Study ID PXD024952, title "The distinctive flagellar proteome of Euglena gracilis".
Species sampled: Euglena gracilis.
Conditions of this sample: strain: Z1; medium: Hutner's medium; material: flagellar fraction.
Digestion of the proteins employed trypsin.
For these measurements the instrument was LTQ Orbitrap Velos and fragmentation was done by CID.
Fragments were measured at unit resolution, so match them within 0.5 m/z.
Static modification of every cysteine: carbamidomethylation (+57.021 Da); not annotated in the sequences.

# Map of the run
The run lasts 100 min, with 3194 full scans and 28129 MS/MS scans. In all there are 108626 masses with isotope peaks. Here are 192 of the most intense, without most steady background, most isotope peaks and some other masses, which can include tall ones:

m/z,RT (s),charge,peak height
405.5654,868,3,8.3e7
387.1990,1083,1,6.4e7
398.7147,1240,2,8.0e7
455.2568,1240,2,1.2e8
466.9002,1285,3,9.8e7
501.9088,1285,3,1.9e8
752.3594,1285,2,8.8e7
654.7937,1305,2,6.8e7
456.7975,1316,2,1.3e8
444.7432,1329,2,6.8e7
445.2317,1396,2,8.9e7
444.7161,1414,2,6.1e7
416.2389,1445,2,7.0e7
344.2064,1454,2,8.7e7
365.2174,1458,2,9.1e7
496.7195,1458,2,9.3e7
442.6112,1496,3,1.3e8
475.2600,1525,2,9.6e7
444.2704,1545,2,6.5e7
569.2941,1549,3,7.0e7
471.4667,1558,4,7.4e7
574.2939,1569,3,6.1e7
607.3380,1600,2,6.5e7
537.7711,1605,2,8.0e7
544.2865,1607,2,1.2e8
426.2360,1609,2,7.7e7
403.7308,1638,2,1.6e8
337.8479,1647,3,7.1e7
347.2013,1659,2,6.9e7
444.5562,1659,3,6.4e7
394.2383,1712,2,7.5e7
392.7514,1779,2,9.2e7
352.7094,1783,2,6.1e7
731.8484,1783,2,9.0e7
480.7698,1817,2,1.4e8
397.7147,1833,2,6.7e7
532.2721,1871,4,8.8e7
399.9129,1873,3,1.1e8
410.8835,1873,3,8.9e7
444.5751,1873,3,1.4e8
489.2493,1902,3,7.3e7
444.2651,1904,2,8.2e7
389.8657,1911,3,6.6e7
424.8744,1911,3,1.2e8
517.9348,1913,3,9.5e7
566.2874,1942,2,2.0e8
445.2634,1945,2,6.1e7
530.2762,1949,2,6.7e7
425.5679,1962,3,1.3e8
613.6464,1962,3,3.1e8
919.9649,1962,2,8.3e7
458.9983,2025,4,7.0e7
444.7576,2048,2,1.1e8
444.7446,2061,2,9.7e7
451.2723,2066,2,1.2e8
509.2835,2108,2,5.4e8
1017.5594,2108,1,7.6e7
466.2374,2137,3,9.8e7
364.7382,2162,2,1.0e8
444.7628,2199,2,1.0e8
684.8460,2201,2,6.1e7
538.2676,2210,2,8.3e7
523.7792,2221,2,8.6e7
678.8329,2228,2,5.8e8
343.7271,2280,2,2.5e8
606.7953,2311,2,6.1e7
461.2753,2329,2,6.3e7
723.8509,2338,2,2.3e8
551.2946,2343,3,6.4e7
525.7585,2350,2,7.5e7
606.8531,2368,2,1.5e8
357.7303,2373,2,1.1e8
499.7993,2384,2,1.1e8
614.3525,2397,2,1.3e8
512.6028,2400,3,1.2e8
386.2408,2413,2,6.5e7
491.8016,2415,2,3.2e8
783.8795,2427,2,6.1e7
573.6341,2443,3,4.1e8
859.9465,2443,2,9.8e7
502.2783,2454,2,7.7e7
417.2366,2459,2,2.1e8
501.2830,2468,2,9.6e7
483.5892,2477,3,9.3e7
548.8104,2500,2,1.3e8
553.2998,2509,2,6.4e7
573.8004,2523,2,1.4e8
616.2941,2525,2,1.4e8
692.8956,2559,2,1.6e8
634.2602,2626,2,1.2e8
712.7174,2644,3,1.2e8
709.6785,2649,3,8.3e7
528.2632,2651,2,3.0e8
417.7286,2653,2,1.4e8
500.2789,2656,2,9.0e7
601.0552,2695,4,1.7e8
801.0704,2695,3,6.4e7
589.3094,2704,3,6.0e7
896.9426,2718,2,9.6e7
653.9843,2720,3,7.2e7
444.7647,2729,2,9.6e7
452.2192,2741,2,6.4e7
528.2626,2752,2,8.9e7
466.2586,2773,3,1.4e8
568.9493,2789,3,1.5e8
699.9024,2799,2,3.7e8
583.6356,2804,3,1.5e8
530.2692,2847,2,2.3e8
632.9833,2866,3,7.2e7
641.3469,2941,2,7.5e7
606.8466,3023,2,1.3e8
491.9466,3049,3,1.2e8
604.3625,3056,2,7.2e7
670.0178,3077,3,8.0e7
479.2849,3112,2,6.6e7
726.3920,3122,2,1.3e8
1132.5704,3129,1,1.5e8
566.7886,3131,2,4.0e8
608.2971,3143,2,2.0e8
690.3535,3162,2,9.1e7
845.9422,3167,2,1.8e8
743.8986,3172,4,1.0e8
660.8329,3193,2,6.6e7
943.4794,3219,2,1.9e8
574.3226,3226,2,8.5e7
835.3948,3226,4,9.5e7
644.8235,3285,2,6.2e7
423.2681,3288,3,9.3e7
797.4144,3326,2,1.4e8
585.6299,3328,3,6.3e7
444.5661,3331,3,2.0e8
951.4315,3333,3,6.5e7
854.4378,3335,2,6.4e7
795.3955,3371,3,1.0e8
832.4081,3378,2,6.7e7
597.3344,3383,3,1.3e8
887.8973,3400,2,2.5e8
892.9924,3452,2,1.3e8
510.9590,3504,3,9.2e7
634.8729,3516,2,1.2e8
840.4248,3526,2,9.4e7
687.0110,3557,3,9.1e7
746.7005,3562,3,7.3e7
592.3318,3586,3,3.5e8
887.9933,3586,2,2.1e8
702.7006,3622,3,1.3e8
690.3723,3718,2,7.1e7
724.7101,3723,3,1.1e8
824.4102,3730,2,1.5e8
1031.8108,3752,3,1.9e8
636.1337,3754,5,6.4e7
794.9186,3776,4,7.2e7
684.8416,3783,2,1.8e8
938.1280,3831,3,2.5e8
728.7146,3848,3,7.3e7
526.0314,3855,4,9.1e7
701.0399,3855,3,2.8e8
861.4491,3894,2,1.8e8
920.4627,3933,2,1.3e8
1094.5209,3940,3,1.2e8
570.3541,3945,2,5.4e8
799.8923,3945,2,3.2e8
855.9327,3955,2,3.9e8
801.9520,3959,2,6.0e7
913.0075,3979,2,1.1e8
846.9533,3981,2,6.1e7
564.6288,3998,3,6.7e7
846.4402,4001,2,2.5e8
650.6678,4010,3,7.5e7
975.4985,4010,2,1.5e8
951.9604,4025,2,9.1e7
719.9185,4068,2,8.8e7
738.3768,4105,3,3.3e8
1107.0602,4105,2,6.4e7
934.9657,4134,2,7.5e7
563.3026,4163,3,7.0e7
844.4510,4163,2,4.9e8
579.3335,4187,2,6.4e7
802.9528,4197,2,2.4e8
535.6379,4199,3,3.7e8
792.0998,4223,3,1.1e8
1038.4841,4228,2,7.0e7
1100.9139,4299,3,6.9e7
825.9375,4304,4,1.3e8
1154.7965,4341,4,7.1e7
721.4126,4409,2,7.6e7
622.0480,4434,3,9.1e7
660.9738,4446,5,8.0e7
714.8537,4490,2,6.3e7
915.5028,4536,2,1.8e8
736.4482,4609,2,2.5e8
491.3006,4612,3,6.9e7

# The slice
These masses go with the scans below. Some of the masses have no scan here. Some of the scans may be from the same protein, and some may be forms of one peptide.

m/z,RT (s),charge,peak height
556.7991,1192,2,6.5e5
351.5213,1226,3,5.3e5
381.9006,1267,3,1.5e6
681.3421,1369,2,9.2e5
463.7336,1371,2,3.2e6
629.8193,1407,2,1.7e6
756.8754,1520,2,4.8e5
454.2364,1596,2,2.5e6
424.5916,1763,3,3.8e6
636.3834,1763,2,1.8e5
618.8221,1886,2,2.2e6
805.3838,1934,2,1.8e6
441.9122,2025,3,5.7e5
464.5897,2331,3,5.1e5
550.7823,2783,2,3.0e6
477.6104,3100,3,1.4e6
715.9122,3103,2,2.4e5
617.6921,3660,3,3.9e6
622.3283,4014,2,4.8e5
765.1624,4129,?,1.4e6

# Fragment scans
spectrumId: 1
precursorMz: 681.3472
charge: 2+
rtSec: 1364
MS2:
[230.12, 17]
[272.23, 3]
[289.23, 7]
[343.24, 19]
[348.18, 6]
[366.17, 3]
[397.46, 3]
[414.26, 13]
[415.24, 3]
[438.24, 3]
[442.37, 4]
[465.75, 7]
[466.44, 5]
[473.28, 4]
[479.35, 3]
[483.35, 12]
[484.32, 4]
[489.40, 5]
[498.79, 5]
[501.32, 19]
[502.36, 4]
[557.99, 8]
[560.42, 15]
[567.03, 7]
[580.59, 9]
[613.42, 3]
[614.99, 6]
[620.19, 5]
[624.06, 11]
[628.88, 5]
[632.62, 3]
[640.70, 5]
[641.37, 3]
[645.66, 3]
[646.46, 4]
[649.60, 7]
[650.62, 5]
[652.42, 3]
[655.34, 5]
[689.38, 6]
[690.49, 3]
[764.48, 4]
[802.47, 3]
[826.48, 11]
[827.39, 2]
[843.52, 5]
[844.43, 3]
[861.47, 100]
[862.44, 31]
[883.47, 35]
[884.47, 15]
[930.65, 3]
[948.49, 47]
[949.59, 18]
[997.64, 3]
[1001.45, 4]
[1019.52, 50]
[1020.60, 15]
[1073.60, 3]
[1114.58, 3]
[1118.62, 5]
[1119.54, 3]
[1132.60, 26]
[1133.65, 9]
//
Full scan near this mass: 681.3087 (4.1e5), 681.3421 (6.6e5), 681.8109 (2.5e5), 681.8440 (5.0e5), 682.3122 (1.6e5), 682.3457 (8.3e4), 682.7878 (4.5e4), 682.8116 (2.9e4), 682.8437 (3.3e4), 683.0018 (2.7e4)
Candidates:
  TQIASPSGTQM(ox)PK [0.99]
Peak labels:
230.12 b2
343.24 b3
414.26 b4
415.24 b4 M+1
473.28 a5
483.35 b5-H2O
501.32 b5
557.99 y11-H2O 2+
764.48 y7
826.48 b9-NH3
827.39 b9-NH3 M+1
861.47 y8
862.44 y8 M+1
948.49 y9
949.59 y9 M+1
1001.45 y10-H2O
1019.52 y10
1020.60 y10 M+1
1114.58 y11-H2O
1118.62 b11
1119.54 b11 M+1
1132.60 y11
1133.65 y11 M+1

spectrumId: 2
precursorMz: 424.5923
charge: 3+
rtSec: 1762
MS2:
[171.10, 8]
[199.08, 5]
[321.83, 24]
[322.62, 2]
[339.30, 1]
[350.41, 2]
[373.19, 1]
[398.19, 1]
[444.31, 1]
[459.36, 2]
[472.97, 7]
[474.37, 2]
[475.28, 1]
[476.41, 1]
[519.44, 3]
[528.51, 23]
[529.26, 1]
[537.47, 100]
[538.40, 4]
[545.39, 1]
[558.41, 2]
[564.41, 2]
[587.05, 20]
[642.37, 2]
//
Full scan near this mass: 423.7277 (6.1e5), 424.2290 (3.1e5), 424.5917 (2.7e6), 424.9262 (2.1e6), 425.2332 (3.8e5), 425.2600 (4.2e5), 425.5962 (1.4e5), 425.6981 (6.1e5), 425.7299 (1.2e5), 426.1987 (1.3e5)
Candidates:
  VVETGEVVAIKK [0.90]
Peak labels:
171.10 a2
199.08 b2
472.97 y9 2+
528.51 y10-H2O 2+
537.47 y10 2+
587.05 y11 2+

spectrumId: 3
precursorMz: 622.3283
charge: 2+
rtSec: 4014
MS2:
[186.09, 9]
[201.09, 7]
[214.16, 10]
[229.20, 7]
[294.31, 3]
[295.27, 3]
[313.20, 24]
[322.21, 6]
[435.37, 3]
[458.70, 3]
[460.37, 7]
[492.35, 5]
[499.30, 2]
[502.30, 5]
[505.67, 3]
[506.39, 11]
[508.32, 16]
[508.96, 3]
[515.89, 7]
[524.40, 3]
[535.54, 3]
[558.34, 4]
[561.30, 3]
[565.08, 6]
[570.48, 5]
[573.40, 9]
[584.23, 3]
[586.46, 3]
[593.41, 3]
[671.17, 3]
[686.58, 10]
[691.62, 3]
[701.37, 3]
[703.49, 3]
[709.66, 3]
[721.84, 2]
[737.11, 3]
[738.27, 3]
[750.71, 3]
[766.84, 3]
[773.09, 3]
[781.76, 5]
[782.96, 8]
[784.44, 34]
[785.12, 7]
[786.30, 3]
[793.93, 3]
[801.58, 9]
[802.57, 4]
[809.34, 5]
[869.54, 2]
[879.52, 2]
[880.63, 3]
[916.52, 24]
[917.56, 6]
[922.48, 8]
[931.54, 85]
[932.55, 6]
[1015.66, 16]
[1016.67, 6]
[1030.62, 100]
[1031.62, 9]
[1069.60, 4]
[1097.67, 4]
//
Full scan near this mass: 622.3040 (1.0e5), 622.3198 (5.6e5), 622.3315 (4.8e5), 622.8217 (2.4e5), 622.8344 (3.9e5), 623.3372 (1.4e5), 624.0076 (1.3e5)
Candidates:
  NVVFYDALFR [0.99]
Peak labels:
186.09 a2
214.16 b2
313.20 b3
322.21 y2
435.37 y3
460.37 b4
506.39 y4
515.89 y8 2+
784.44 y6
809.34 b7
922.48 b8
931.54 y7
932.55 y7 M+1
1030.62 y8
1031.62 y8 M+1
1069.60 b9

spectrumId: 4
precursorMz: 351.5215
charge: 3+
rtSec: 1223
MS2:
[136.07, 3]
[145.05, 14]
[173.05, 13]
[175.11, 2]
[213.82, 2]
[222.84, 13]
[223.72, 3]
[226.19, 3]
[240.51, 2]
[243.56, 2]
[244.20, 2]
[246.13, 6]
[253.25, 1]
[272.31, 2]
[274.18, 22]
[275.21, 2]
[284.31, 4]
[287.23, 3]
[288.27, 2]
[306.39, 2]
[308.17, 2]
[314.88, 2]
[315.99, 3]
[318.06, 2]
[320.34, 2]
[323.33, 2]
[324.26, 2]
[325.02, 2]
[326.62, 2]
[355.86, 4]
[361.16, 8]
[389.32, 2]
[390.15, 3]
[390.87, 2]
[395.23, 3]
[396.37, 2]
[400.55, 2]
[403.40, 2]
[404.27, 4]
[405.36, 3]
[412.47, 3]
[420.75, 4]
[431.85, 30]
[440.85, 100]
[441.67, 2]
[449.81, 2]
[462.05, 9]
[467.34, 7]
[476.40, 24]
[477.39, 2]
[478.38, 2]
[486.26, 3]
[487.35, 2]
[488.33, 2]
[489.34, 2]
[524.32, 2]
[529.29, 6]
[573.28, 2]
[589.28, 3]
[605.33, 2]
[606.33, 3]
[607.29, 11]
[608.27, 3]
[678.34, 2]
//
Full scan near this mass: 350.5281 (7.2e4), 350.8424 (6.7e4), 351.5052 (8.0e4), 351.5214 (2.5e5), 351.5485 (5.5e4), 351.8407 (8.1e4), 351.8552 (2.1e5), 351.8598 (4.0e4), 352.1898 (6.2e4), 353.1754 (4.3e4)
Candidates:
  TAGIHSPDVR [0.99]
Peak labels:
145.05 a2
173.05 b2
274.18 y2
284.31 b6 2+
287.23 y5 2+
355.86 y6 2+
431.85 y8-H2O 2+
440.85 y8 2+
476.40 y9 2+
486.26 y4
573.28 y5

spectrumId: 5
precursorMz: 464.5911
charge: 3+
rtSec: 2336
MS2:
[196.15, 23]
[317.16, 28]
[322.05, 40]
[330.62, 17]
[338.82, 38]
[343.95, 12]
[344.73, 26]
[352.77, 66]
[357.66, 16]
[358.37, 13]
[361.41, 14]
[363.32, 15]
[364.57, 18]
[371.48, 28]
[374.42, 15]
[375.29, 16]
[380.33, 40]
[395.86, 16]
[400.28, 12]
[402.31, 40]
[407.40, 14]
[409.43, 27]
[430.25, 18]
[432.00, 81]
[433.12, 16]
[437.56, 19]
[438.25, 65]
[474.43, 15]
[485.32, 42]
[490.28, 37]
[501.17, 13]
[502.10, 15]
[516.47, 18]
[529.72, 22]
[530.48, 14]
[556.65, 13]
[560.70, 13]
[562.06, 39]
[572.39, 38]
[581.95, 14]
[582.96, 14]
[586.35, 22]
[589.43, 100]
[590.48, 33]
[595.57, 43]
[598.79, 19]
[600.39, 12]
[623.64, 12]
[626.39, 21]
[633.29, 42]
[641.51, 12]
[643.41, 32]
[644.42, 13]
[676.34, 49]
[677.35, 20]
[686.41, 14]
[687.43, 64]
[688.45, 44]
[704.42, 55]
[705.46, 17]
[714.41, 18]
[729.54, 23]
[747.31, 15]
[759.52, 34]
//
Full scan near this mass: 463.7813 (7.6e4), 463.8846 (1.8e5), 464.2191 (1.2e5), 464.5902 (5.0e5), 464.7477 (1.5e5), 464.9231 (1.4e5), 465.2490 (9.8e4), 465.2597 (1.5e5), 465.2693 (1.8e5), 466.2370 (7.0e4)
Candidates:
  AHTPPEAVDLITK [0.99]
Peak labels:
317.16 b6 2+
344.73 y6 2+
352.77 b7 2+
361.41 y3
380.33 y7 2+
402.31 b8 2+
474.43 y4
516.47 b10 2+
589.43 y5
590.48 y5 M+1
623.64 b12 2+
633.29 b6
686.41 b7-H2O
704.42 b7
705.46 b7 M+1
759.52 y7

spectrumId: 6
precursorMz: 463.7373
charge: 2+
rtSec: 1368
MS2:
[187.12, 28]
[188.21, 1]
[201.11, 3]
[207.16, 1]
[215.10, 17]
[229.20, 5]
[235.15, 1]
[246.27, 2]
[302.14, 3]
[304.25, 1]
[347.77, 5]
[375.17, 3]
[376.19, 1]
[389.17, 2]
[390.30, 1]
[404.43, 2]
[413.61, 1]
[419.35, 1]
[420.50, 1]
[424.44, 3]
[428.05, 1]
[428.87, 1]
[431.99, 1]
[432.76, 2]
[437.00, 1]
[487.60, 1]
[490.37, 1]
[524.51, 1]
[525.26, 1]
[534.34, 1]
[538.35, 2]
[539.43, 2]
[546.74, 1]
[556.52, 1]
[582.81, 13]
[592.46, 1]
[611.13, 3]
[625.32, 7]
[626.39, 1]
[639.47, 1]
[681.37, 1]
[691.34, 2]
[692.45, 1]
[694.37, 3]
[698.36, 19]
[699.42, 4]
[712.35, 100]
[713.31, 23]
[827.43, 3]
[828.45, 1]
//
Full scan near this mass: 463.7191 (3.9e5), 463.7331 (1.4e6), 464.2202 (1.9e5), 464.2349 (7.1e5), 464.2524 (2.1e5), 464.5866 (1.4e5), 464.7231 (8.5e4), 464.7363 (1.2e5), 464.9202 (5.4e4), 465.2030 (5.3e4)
Candidates:
  TISYSAER [0.70]
Peak labels:
187.12 a2
215.10 b2
302.14 b3
347.77 y6-H2O 2+
375.17 y3
625.32 y5
626.39 y5 M+1
694.37 y6-H2O
712.35 y6
713.31 y6 M+1

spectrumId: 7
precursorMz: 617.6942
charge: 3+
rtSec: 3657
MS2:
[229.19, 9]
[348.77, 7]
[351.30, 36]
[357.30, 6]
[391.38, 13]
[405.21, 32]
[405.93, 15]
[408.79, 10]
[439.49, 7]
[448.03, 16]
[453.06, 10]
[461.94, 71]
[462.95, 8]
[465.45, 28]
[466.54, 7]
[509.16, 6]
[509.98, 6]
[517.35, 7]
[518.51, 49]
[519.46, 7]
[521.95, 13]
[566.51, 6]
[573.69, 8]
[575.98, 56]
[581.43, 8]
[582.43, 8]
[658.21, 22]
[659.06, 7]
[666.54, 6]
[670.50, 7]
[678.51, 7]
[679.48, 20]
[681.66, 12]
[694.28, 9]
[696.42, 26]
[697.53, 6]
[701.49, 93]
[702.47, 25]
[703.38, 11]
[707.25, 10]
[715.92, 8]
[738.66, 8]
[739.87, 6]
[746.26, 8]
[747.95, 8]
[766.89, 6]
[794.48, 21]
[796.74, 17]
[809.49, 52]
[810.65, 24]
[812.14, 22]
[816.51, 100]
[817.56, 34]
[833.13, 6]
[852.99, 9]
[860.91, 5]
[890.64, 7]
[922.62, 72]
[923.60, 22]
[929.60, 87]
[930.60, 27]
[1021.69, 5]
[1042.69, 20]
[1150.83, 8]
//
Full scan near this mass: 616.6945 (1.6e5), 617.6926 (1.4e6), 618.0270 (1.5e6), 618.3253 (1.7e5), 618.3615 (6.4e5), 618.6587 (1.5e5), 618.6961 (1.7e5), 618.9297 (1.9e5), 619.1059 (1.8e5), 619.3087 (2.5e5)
Candidates:
  DIKPQNLLIDPSTGVLK [0.99]
Peak labels:
229.19 b2
348.77 b6 2+
351.30 y7 2+
357.30 b3
405.21 b7 2+
408.79 y8 2+
453.06 b8-H2O 2+
461.94 b8 2+
465.45 y9 2+
517.35 y5
518.51 b9 2+
521.95 y10 2+
575.98 b10 2+
582.43 b5
678.51 b6-H2O
679.48 b6-NH3
696.42 b6
697.53 b6 M+1
701.49 y7
702.47 y7 M+1
747.95 y14 2+
796.74 b15 2+
809.49 b7
810.65 b7 M+1
812.14 y15 2+
816.51 y8
817.56 y8 M+1
852.99 b16 2+
922.62 b8
923.60 b8 M+1
929.60 y9
930.60 y9 M+1
1042.69 y10
1150.83 b10

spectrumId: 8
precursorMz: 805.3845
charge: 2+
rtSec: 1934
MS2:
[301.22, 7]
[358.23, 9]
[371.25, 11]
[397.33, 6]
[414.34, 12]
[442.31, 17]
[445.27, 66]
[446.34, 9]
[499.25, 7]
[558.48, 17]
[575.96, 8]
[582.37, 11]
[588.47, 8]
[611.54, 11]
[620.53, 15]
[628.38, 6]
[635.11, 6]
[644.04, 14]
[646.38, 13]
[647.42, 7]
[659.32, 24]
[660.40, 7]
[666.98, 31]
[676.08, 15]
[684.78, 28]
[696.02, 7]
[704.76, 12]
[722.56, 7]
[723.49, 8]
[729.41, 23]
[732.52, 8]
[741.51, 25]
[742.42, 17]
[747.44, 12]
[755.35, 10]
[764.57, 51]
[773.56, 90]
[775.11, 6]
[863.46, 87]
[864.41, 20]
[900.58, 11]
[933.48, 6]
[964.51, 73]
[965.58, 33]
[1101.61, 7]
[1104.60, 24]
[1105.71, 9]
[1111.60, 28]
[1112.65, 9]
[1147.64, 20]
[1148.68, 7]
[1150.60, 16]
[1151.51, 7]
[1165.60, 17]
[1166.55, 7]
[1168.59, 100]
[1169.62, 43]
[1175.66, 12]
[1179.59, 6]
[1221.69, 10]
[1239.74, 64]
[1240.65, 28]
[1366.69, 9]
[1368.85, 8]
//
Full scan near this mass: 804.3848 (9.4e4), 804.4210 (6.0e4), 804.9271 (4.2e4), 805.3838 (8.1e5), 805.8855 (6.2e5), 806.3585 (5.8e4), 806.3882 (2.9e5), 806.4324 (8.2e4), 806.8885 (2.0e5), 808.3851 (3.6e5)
Candidates:
  AGIEAGM(ox)TGM(ox)TISGGPK [0.99]
Peak labels:
301.22 y3
358.23 y4
371.25 b4
414.34 a5
442.31 b5
445.27 y5
446.34 y5 M+1
499.25 b6
558.48 y6
575.96 y12-H2O 2+
611.54 y13-H2O 2+
620.53 y13 2+
628.38 b7-H2O
646.38 b7
647.42 b7 M+1
659.32 y7
660.40 y7 M+1
684.78 y14 2+
729.41 b8-H2O
741.51 y15 2+
747.44 b8
863.46 y9
864.41 y9 M+1
933.48 b10-H2O
964.51 y10
965.58 y10 M+1
1111.60 y11
1112.65 y11 M+1
1147.64 b12-H2O
1148.68 b12-H2O M+1
1150.60 y12-H2O
1165.60 b12
1166.55 b12 M+1
1168.59 y12
1169.62 y12 M+1
1221.69 y13-H2O
1239.74 y13
1240.65 y13 M+1
1366.69 b15

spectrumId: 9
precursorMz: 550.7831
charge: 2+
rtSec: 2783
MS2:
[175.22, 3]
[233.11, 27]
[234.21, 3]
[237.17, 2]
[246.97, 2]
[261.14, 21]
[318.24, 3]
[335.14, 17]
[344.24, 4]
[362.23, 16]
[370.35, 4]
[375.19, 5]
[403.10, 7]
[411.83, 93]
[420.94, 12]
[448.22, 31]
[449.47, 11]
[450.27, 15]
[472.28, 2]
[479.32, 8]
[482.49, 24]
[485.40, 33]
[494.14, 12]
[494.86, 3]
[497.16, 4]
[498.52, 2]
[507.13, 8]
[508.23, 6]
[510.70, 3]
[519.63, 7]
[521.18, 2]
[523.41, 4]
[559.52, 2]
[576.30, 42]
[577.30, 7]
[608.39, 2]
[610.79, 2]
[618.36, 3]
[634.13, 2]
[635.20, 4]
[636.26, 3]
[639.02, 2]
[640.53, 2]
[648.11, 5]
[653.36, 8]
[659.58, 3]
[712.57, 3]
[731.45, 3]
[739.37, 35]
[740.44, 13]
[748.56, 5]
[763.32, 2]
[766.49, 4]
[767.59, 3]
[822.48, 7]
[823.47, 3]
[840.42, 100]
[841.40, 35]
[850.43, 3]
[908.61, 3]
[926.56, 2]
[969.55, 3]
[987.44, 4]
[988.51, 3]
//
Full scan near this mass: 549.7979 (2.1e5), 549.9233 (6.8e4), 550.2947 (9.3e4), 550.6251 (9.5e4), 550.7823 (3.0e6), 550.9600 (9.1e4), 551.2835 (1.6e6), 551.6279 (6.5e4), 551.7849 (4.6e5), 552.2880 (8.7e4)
Candidates:
  LFTYQLCR [0.99]
Peak labels:
175.22 y1
233.11 a2
261.14 b2
335.14 y2
344.24 b3-H2O
362.23 b3
411.83 y6-H2O 2+
420.94 y6 2+
448.22 y3
485.40 y7-H2O 2+
494.14 y7 2+
507.13 b4-H2O
576.30 y4
577.30 y4 M+1
653.36 b5
739.37 y5
740.44 y5 M+1
766.49 b6
822.48 y6-H2O
840.42 y6
841.40 y6 M+1
926.56 b7
969.55 y7-H2O
987.44 y7
988.51 y7 M+1

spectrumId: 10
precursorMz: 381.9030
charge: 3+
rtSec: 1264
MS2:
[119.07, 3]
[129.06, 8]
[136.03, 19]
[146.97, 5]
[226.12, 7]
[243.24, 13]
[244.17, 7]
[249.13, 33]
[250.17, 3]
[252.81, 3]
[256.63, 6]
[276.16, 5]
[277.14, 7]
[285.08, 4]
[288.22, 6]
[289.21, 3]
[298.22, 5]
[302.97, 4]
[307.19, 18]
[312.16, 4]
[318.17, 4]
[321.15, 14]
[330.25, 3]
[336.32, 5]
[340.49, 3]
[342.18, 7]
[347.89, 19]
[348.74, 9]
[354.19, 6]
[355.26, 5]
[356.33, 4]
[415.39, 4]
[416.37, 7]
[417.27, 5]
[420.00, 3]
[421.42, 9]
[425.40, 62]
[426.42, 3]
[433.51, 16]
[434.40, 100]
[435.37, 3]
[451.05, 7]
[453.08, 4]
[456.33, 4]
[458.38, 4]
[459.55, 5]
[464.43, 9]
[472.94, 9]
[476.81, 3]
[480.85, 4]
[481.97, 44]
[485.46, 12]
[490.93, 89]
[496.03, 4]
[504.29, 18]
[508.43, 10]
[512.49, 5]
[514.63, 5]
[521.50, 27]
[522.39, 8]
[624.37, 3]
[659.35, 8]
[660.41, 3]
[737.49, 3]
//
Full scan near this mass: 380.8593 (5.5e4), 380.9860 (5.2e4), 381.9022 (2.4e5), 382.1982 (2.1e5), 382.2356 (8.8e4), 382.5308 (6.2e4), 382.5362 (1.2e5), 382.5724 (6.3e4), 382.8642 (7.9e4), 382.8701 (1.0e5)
Candidates:
  YIRPELKPK [0.99]
Peak labels:
129.06 y1-H2O
136.03 immonium Y
243.24 y4 2+
249.13 a2
277.14 b2
321.15 b5-H2O 2+
425.40 y7-H2O 2+
433.51 b3
434.40 y7 2+
481.97 y8-H2O 2+
485.46 y4
490.93 y8 2+
659.35 b5
660.41 b5 M+1

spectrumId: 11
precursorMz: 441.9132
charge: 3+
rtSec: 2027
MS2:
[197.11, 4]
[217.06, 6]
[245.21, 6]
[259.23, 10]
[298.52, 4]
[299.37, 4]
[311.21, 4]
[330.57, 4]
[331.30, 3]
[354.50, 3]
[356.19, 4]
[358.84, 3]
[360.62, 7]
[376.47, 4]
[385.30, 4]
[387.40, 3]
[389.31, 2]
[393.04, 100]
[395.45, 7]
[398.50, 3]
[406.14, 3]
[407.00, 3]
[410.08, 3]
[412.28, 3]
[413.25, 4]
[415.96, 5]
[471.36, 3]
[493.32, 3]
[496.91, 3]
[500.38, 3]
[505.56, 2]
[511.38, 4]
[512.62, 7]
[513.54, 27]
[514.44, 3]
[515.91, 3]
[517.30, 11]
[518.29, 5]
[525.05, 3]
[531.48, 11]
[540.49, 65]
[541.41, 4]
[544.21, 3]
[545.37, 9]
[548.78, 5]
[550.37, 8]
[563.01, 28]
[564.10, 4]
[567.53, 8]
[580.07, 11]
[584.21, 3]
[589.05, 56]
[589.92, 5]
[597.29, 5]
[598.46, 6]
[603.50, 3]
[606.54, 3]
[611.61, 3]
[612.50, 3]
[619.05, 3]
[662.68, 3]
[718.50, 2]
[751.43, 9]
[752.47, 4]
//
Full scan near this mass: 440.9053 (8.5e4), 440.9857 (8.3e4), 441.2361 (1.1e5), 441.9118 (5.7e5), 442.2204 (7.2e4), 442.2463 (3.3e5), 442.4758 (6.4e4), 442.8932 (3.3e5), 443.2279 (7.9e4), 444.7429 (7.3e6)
Candidates:
  FPSIKPHPWSK [0.95]
Peak labels:
245.21 b2
259.23 y4 2+
393.04 y10 3+
517.30 y4
518.29 y4 M+1
531.48 y9-H2O 2+
540.49 y9 2+
589.05 y10 2+
751.43 y6
752.47 y6 M+1

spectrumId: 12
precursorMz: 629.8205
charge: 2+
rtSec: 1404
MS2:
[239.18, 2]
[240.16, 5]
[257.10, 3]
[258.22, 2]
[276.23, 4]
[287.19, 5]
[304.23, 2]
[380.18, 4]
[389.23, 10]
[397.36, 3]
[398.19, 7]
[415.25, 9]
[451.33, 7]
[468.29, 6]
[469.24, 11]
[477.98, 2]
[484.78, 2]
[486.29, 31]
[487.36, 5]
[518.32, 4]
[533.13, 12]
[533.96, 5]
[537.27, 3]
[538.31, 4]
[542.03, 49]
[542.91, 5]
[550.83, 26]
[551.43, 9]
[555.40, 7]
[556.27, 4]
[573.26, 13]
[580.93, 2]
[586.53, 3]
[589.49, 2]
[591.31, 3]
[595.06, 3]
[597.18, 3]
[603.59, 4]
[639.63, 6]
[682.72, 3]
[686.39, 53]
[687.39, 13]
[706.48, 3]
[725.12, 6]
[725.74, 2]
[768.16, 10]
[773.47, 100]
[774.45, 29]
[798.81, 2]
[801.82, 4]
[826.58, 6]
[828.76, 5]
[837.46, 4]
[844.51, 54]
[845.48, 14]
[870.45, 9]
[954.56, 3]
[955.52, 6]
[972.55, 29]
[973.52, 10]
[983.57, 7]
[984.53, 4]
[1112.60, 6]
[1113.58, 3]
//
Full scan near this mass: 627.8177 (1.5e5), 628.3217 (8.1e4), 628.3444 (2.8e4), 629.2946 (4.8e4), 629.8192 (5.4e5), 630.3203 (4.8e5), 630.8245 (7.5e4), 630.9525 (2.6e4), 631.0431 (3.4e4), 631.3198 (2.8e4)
Candidates:
  SAQQASPAEIEK [0.99]
Peak labels:
276.23 y2
287.19 b3
389.23 y3
397.36 b4-H2O
398.19 b4-NH3
415.25 b4
468.29 b5-H2O
469.24 b5-NH3
486.29 b5
487.36 b5 M+1
518.32 y4
542.03 y10-H2O 2+
550.83 y10 2+
555.40 b6-H2O
573.26 b6
589.49 y5
686.39 y6
687.39 y6 M+1
773.47 y7
774.45 y7 M+1
826.58 y8-H2O
844.51 y8
845.48 y8 M+1
870.45 b9
954.56 y9-H2O
972.55 y9
973.52 y9 M+1
983.57 b10
984.53 b10 M+1
1112.60 b11
1113.58 b11 M+1

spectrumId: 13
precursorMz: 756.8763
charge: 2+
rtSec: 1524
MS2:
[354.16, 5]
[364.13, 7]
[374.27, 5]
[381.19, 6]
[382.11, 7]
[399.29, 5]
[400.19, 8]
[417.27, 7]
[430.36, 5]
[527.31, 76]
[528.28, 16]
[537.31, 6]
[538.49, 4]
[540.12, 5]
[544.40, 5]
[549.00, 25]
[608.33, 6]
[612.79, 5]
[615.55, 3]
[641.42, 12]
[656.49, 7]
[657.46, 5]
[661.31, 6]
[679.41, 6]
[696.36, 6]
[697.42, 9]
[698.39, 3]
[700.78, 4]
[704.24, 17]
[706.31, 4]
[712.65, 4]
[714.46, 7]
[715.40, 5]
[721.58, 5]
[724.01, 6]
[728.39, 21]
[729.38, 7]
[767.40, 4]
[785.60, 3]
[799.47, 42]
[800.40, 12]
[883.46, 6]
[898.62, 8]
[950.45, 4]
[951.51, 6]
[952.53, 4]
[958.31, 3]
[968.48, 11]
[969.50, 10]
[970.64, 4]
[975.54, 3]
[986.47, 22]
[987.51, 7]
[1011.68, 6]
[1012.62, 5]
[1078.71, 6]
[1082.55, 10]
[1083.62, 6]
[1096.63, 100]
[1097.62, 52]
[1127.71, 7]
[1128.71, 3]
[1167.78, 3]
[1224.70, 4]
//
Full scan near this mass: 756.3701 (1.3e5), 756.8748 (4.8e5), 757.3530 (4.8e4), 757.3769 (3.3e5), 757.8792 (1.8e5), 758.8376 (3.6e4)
Candidates:
  SSNGAPTVASNPPSAR [0.99]
Peak labels:
399.29 b5-H2O
400.19 b5-NH3
417.27 b5
430.36 y4
527.31 y5
528.28 y5 M+1
549.00 y11 2+
641.42 y6
696.36 b8-H2O
697.42 b8-NH3
698.39 b8-NH3 M+1
714.46 b8
728.39 y7
729.38 y7 M+1
767.40 b9-H2O
799.47 y8
800.40 y8 M+1
898.62 y9
968.48 b11-H2O
986.47 b11
987.51 b11 M+1
1078.71 y11-H2O
1083.62 b12
1096.63 y11
1097.62 y11 M+1
1167.78 y12
1224.70 y13

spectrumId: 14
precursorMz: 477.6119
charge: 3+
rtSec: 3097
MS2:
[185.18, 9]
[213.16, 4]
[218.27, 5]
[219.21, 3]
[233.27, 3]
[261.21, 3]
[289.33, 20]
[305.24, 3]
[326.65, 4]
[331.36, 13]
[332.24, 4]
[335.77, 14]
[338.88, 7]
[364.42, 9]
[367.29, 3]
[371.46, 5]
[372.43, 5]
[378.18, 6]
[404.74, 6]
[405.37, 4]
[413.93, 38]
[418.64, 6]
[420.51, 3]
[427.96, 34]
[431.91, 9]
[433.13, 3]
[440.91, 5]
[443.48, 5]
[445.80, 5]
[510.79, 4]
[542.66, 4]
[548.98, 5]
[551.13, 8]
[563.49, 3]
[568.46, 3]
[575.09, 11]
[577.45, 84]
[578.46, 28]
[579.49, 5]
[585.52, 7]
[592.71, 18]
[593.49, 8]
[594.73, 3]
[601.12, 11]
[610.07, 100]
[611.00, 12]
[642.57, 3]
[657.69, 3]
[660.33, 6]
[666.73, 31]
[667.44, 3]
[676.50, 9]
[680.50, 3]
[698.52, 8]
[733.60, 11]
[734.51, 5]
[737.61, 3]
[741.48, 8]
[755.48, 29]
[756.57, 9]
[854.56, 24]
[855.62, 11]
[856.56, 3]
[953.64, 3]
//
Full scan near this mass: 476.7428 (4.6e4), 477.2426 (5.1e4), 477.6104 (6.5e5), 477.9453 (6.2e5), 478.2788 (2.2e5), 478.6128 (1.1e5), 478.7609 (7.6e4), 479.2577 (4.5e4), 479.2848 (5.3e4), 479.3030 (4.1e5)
Candidates:
  VIGHGSFGVVFLAK [0.99]
Peak labels:
185.18 a2
213.16 b2
218.27 y2
289.33 y5 2+
331.36 y3
367.29 y7 2+
427.96 b9 2+
440.91 y8 2+
577.45 y5
578.46 y5 M+1
601.12 y12-H2O 2+
610.07 y12 2+
666.73 y13 2+
676.50 y6
698.52 b7
733.60 y7
734.51 y7 M+1
755.48 b8
756.57 b8 M+1
854.56 b9
855.62 b9 M+1
953.64 b10

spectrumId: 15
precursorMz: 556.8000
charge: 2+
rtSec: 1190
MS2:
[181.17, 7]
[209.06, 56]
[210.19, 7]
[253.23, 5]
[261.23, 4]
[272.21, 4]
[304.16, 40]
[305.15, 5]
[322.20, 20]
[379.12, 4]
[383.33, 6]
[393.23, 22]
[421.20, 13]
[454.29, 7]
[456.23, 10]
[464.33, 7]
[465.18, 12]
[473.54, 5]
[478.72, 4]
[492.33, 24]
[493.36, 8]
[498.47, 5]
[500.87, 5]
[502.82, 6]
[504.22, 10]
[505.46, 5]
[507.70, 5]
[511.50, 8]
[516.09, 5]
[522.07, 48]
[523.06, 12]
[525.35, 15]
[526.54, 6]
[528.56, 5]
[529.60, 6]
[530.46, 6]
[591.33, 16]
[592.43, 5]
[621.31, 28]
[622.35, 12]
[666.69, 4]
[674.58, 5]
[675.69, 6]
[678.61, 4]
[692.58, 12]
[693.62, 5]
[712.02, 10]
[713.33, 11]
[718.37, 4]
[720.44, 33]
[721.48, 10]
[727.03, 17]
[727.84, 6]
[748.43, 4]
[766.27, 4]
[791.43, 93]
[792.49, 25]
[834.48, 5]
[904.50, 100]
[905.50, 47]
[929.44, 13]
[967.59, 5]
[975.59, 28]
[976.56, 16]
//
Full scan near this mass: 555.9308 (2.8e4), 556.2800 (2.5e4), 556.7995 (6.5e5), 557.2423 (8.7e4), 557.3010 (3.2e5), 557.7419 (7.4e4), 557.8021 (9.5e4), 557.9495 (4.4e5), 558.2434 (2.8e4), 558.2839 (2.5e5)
Candidates:
  HAIAVVTCNK [0.99]
Peak labels:
181.17 a2
209.06 b2
261.23 y2
304.16 b3-H2O
322.20 b3
393.23 b4
421.20 y3
464.33 a5
492.33 b5
493.36 b5 M+1
504.22 y4-H2O
522.07 y4
523.06 y4 M+1
591.33 b6
592.43 b6 M+1
621.31 y5
622.35 y5 M+1
720.44 y6
721.48 y6 M+1
791.43 y7
792.49 y7 M+1
834.48 b8-H2O
904.50 y8
905.50 y8 M+1
975.59 y9
976.56 y9 M+1

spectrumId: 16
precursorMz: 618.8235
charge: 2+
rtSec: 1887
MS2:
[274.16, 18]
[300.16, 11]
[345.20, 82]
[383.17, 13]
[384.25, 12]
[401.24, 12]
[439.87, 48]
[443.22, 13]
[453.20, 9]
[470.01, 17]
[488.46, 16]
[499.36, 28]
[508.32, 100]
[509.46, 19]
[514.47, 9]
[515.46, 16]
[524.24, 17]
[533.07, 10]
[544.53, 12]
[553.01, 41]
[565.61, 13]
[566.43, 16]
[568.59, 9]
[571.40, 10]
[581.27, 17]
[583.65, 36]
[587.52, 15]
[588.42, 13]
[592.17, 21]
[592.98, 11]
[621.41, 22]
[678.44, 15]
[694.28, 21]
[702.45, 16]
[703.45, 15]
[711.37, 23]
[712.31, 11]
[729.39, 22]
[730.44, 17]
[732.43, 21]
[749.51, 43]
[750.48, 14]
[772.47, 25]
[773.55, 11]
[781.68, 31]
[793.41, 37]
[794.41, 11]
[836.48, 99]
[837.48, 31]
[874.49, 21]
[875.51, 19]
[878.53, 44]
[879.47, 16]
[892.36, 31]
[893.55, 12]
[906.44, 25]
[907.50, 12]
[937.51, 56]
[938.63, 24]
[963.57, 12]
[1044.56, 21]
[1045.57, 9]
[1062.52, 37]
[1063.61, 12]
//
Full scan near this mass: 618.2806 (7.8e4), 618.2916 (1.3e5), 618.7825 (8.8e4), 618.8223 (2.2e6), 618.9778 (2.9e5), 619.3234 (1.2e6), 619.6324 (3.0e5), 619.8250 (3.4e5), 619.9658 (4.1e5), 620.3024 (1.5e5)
Candidates:
  GGGQTSQLYAVR [0.99]
Peak labels:
274.16 y2
300.16 b4
345.20 y3
383.17 b5-H2O
401.24 b5
508.32 y4
509.46 y4 M+1
621.41 y5
711.37 b8-H2O
729.39 b8
732.43 y6-NH3
749.51 y6
750.48 y6 M+1
836.48 y7
837.48 y7 M+1
874.49 b9-H2O
892.36 b9
893.55 b9 M+1
937.51 y8
938.63 y8 M+1
963.57 b10
1044.56 b11-H2O
1045.57 b11-H2O M+1
1062.52 b11
1063.61 b11 M+1

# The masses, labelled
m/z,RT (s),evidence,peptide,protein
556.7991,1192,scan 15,HAIAVVTCNK,40S small subunit ribosomal protein uS9 (A0A7L5NVG8)
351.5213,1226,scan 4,TAGIHSPDVR,Calcineurin B-like protein (S5R7Q0)
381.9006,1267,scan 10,YIRPELKPK,Protein kinase A (B5THA3)
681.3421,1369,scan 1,TQIASPSGTQM(ox)PK,Protein kinase A (B5THA3)
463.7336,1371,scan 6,TISYSAER (uncertain),"Protein kinase A (B5THA3), if the peptide is right"
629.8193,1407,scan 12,SAQQASPAEIEK,Calcineurin B-like protein (S5R7Q0)
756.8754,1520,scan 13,SSNGAPTVASNPPSAR,Protein kinase A (B5THA3)
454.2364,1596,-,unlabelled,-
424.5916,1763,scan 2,VVETGEVVAIKK,Protein kinase A (B5THA3)
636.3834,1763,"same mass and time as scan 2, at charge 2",VVETGEVVAIKK,Protein kinase A (B5THA3)
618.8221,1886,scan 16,GGGQTSQLYAVR,40S small subunit ribosomal protein uS9 (A0A7L5NVG8)
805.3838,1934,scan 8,AGIEAGM(ox)TGM(ox)TISGGPK,Protein kinase A (B5THA3)
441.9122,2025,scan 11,FPSIKPHPWSK,Protein kinase A (B5THA3)
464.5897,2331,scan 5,AHTPPEAVDLITK,Protein kinase A (B5THA3)
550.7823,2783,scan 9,LFTYQLCR,Protein kinase A (B5THA3)
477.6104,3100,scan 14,VIGHGSFGVVFLAK,Protein kinase A (B5THA3)
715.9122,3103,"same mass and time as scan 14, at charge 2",VIGHGSFGVVFLAK,Protein kinase A (B5THA3)
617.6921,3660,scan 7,DIKPQNLLIDPSTGVLK,Protein kinase A (B5THA3)
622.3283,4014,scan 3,NVVFYDALFR,Calcineurin B-like protein (S5R7Q0)
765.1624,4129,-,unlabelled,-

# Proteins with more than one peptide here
- Scans 1, 2, 5, 7, 8, 9, 10, 11, 13 and 14: 10 peptides of Protein kinase A (B5THA3, Euglena gracilis). These scans cover residues 9-41, 54-66, 75-100, 174-181, 197-213, 309-319, 323-335 and 385-393 of its 405 residues. Scan 6 may belong here too.
- Scans 3, 4 and 12: 3 peptides of Calcineurin B-like protein (S5R7Q0, Euglena gracilis). These scans cover residues 4-15, 142-151 and 177-186 of its 257 residues.
- Scans 15 and 16: 2 peptides of 40S small subunit ribosomal protein uS9 (A0A7L5NVG8, Euglena gracilis). These scans cover residues 23-32 and 79-90 of its 151 residues.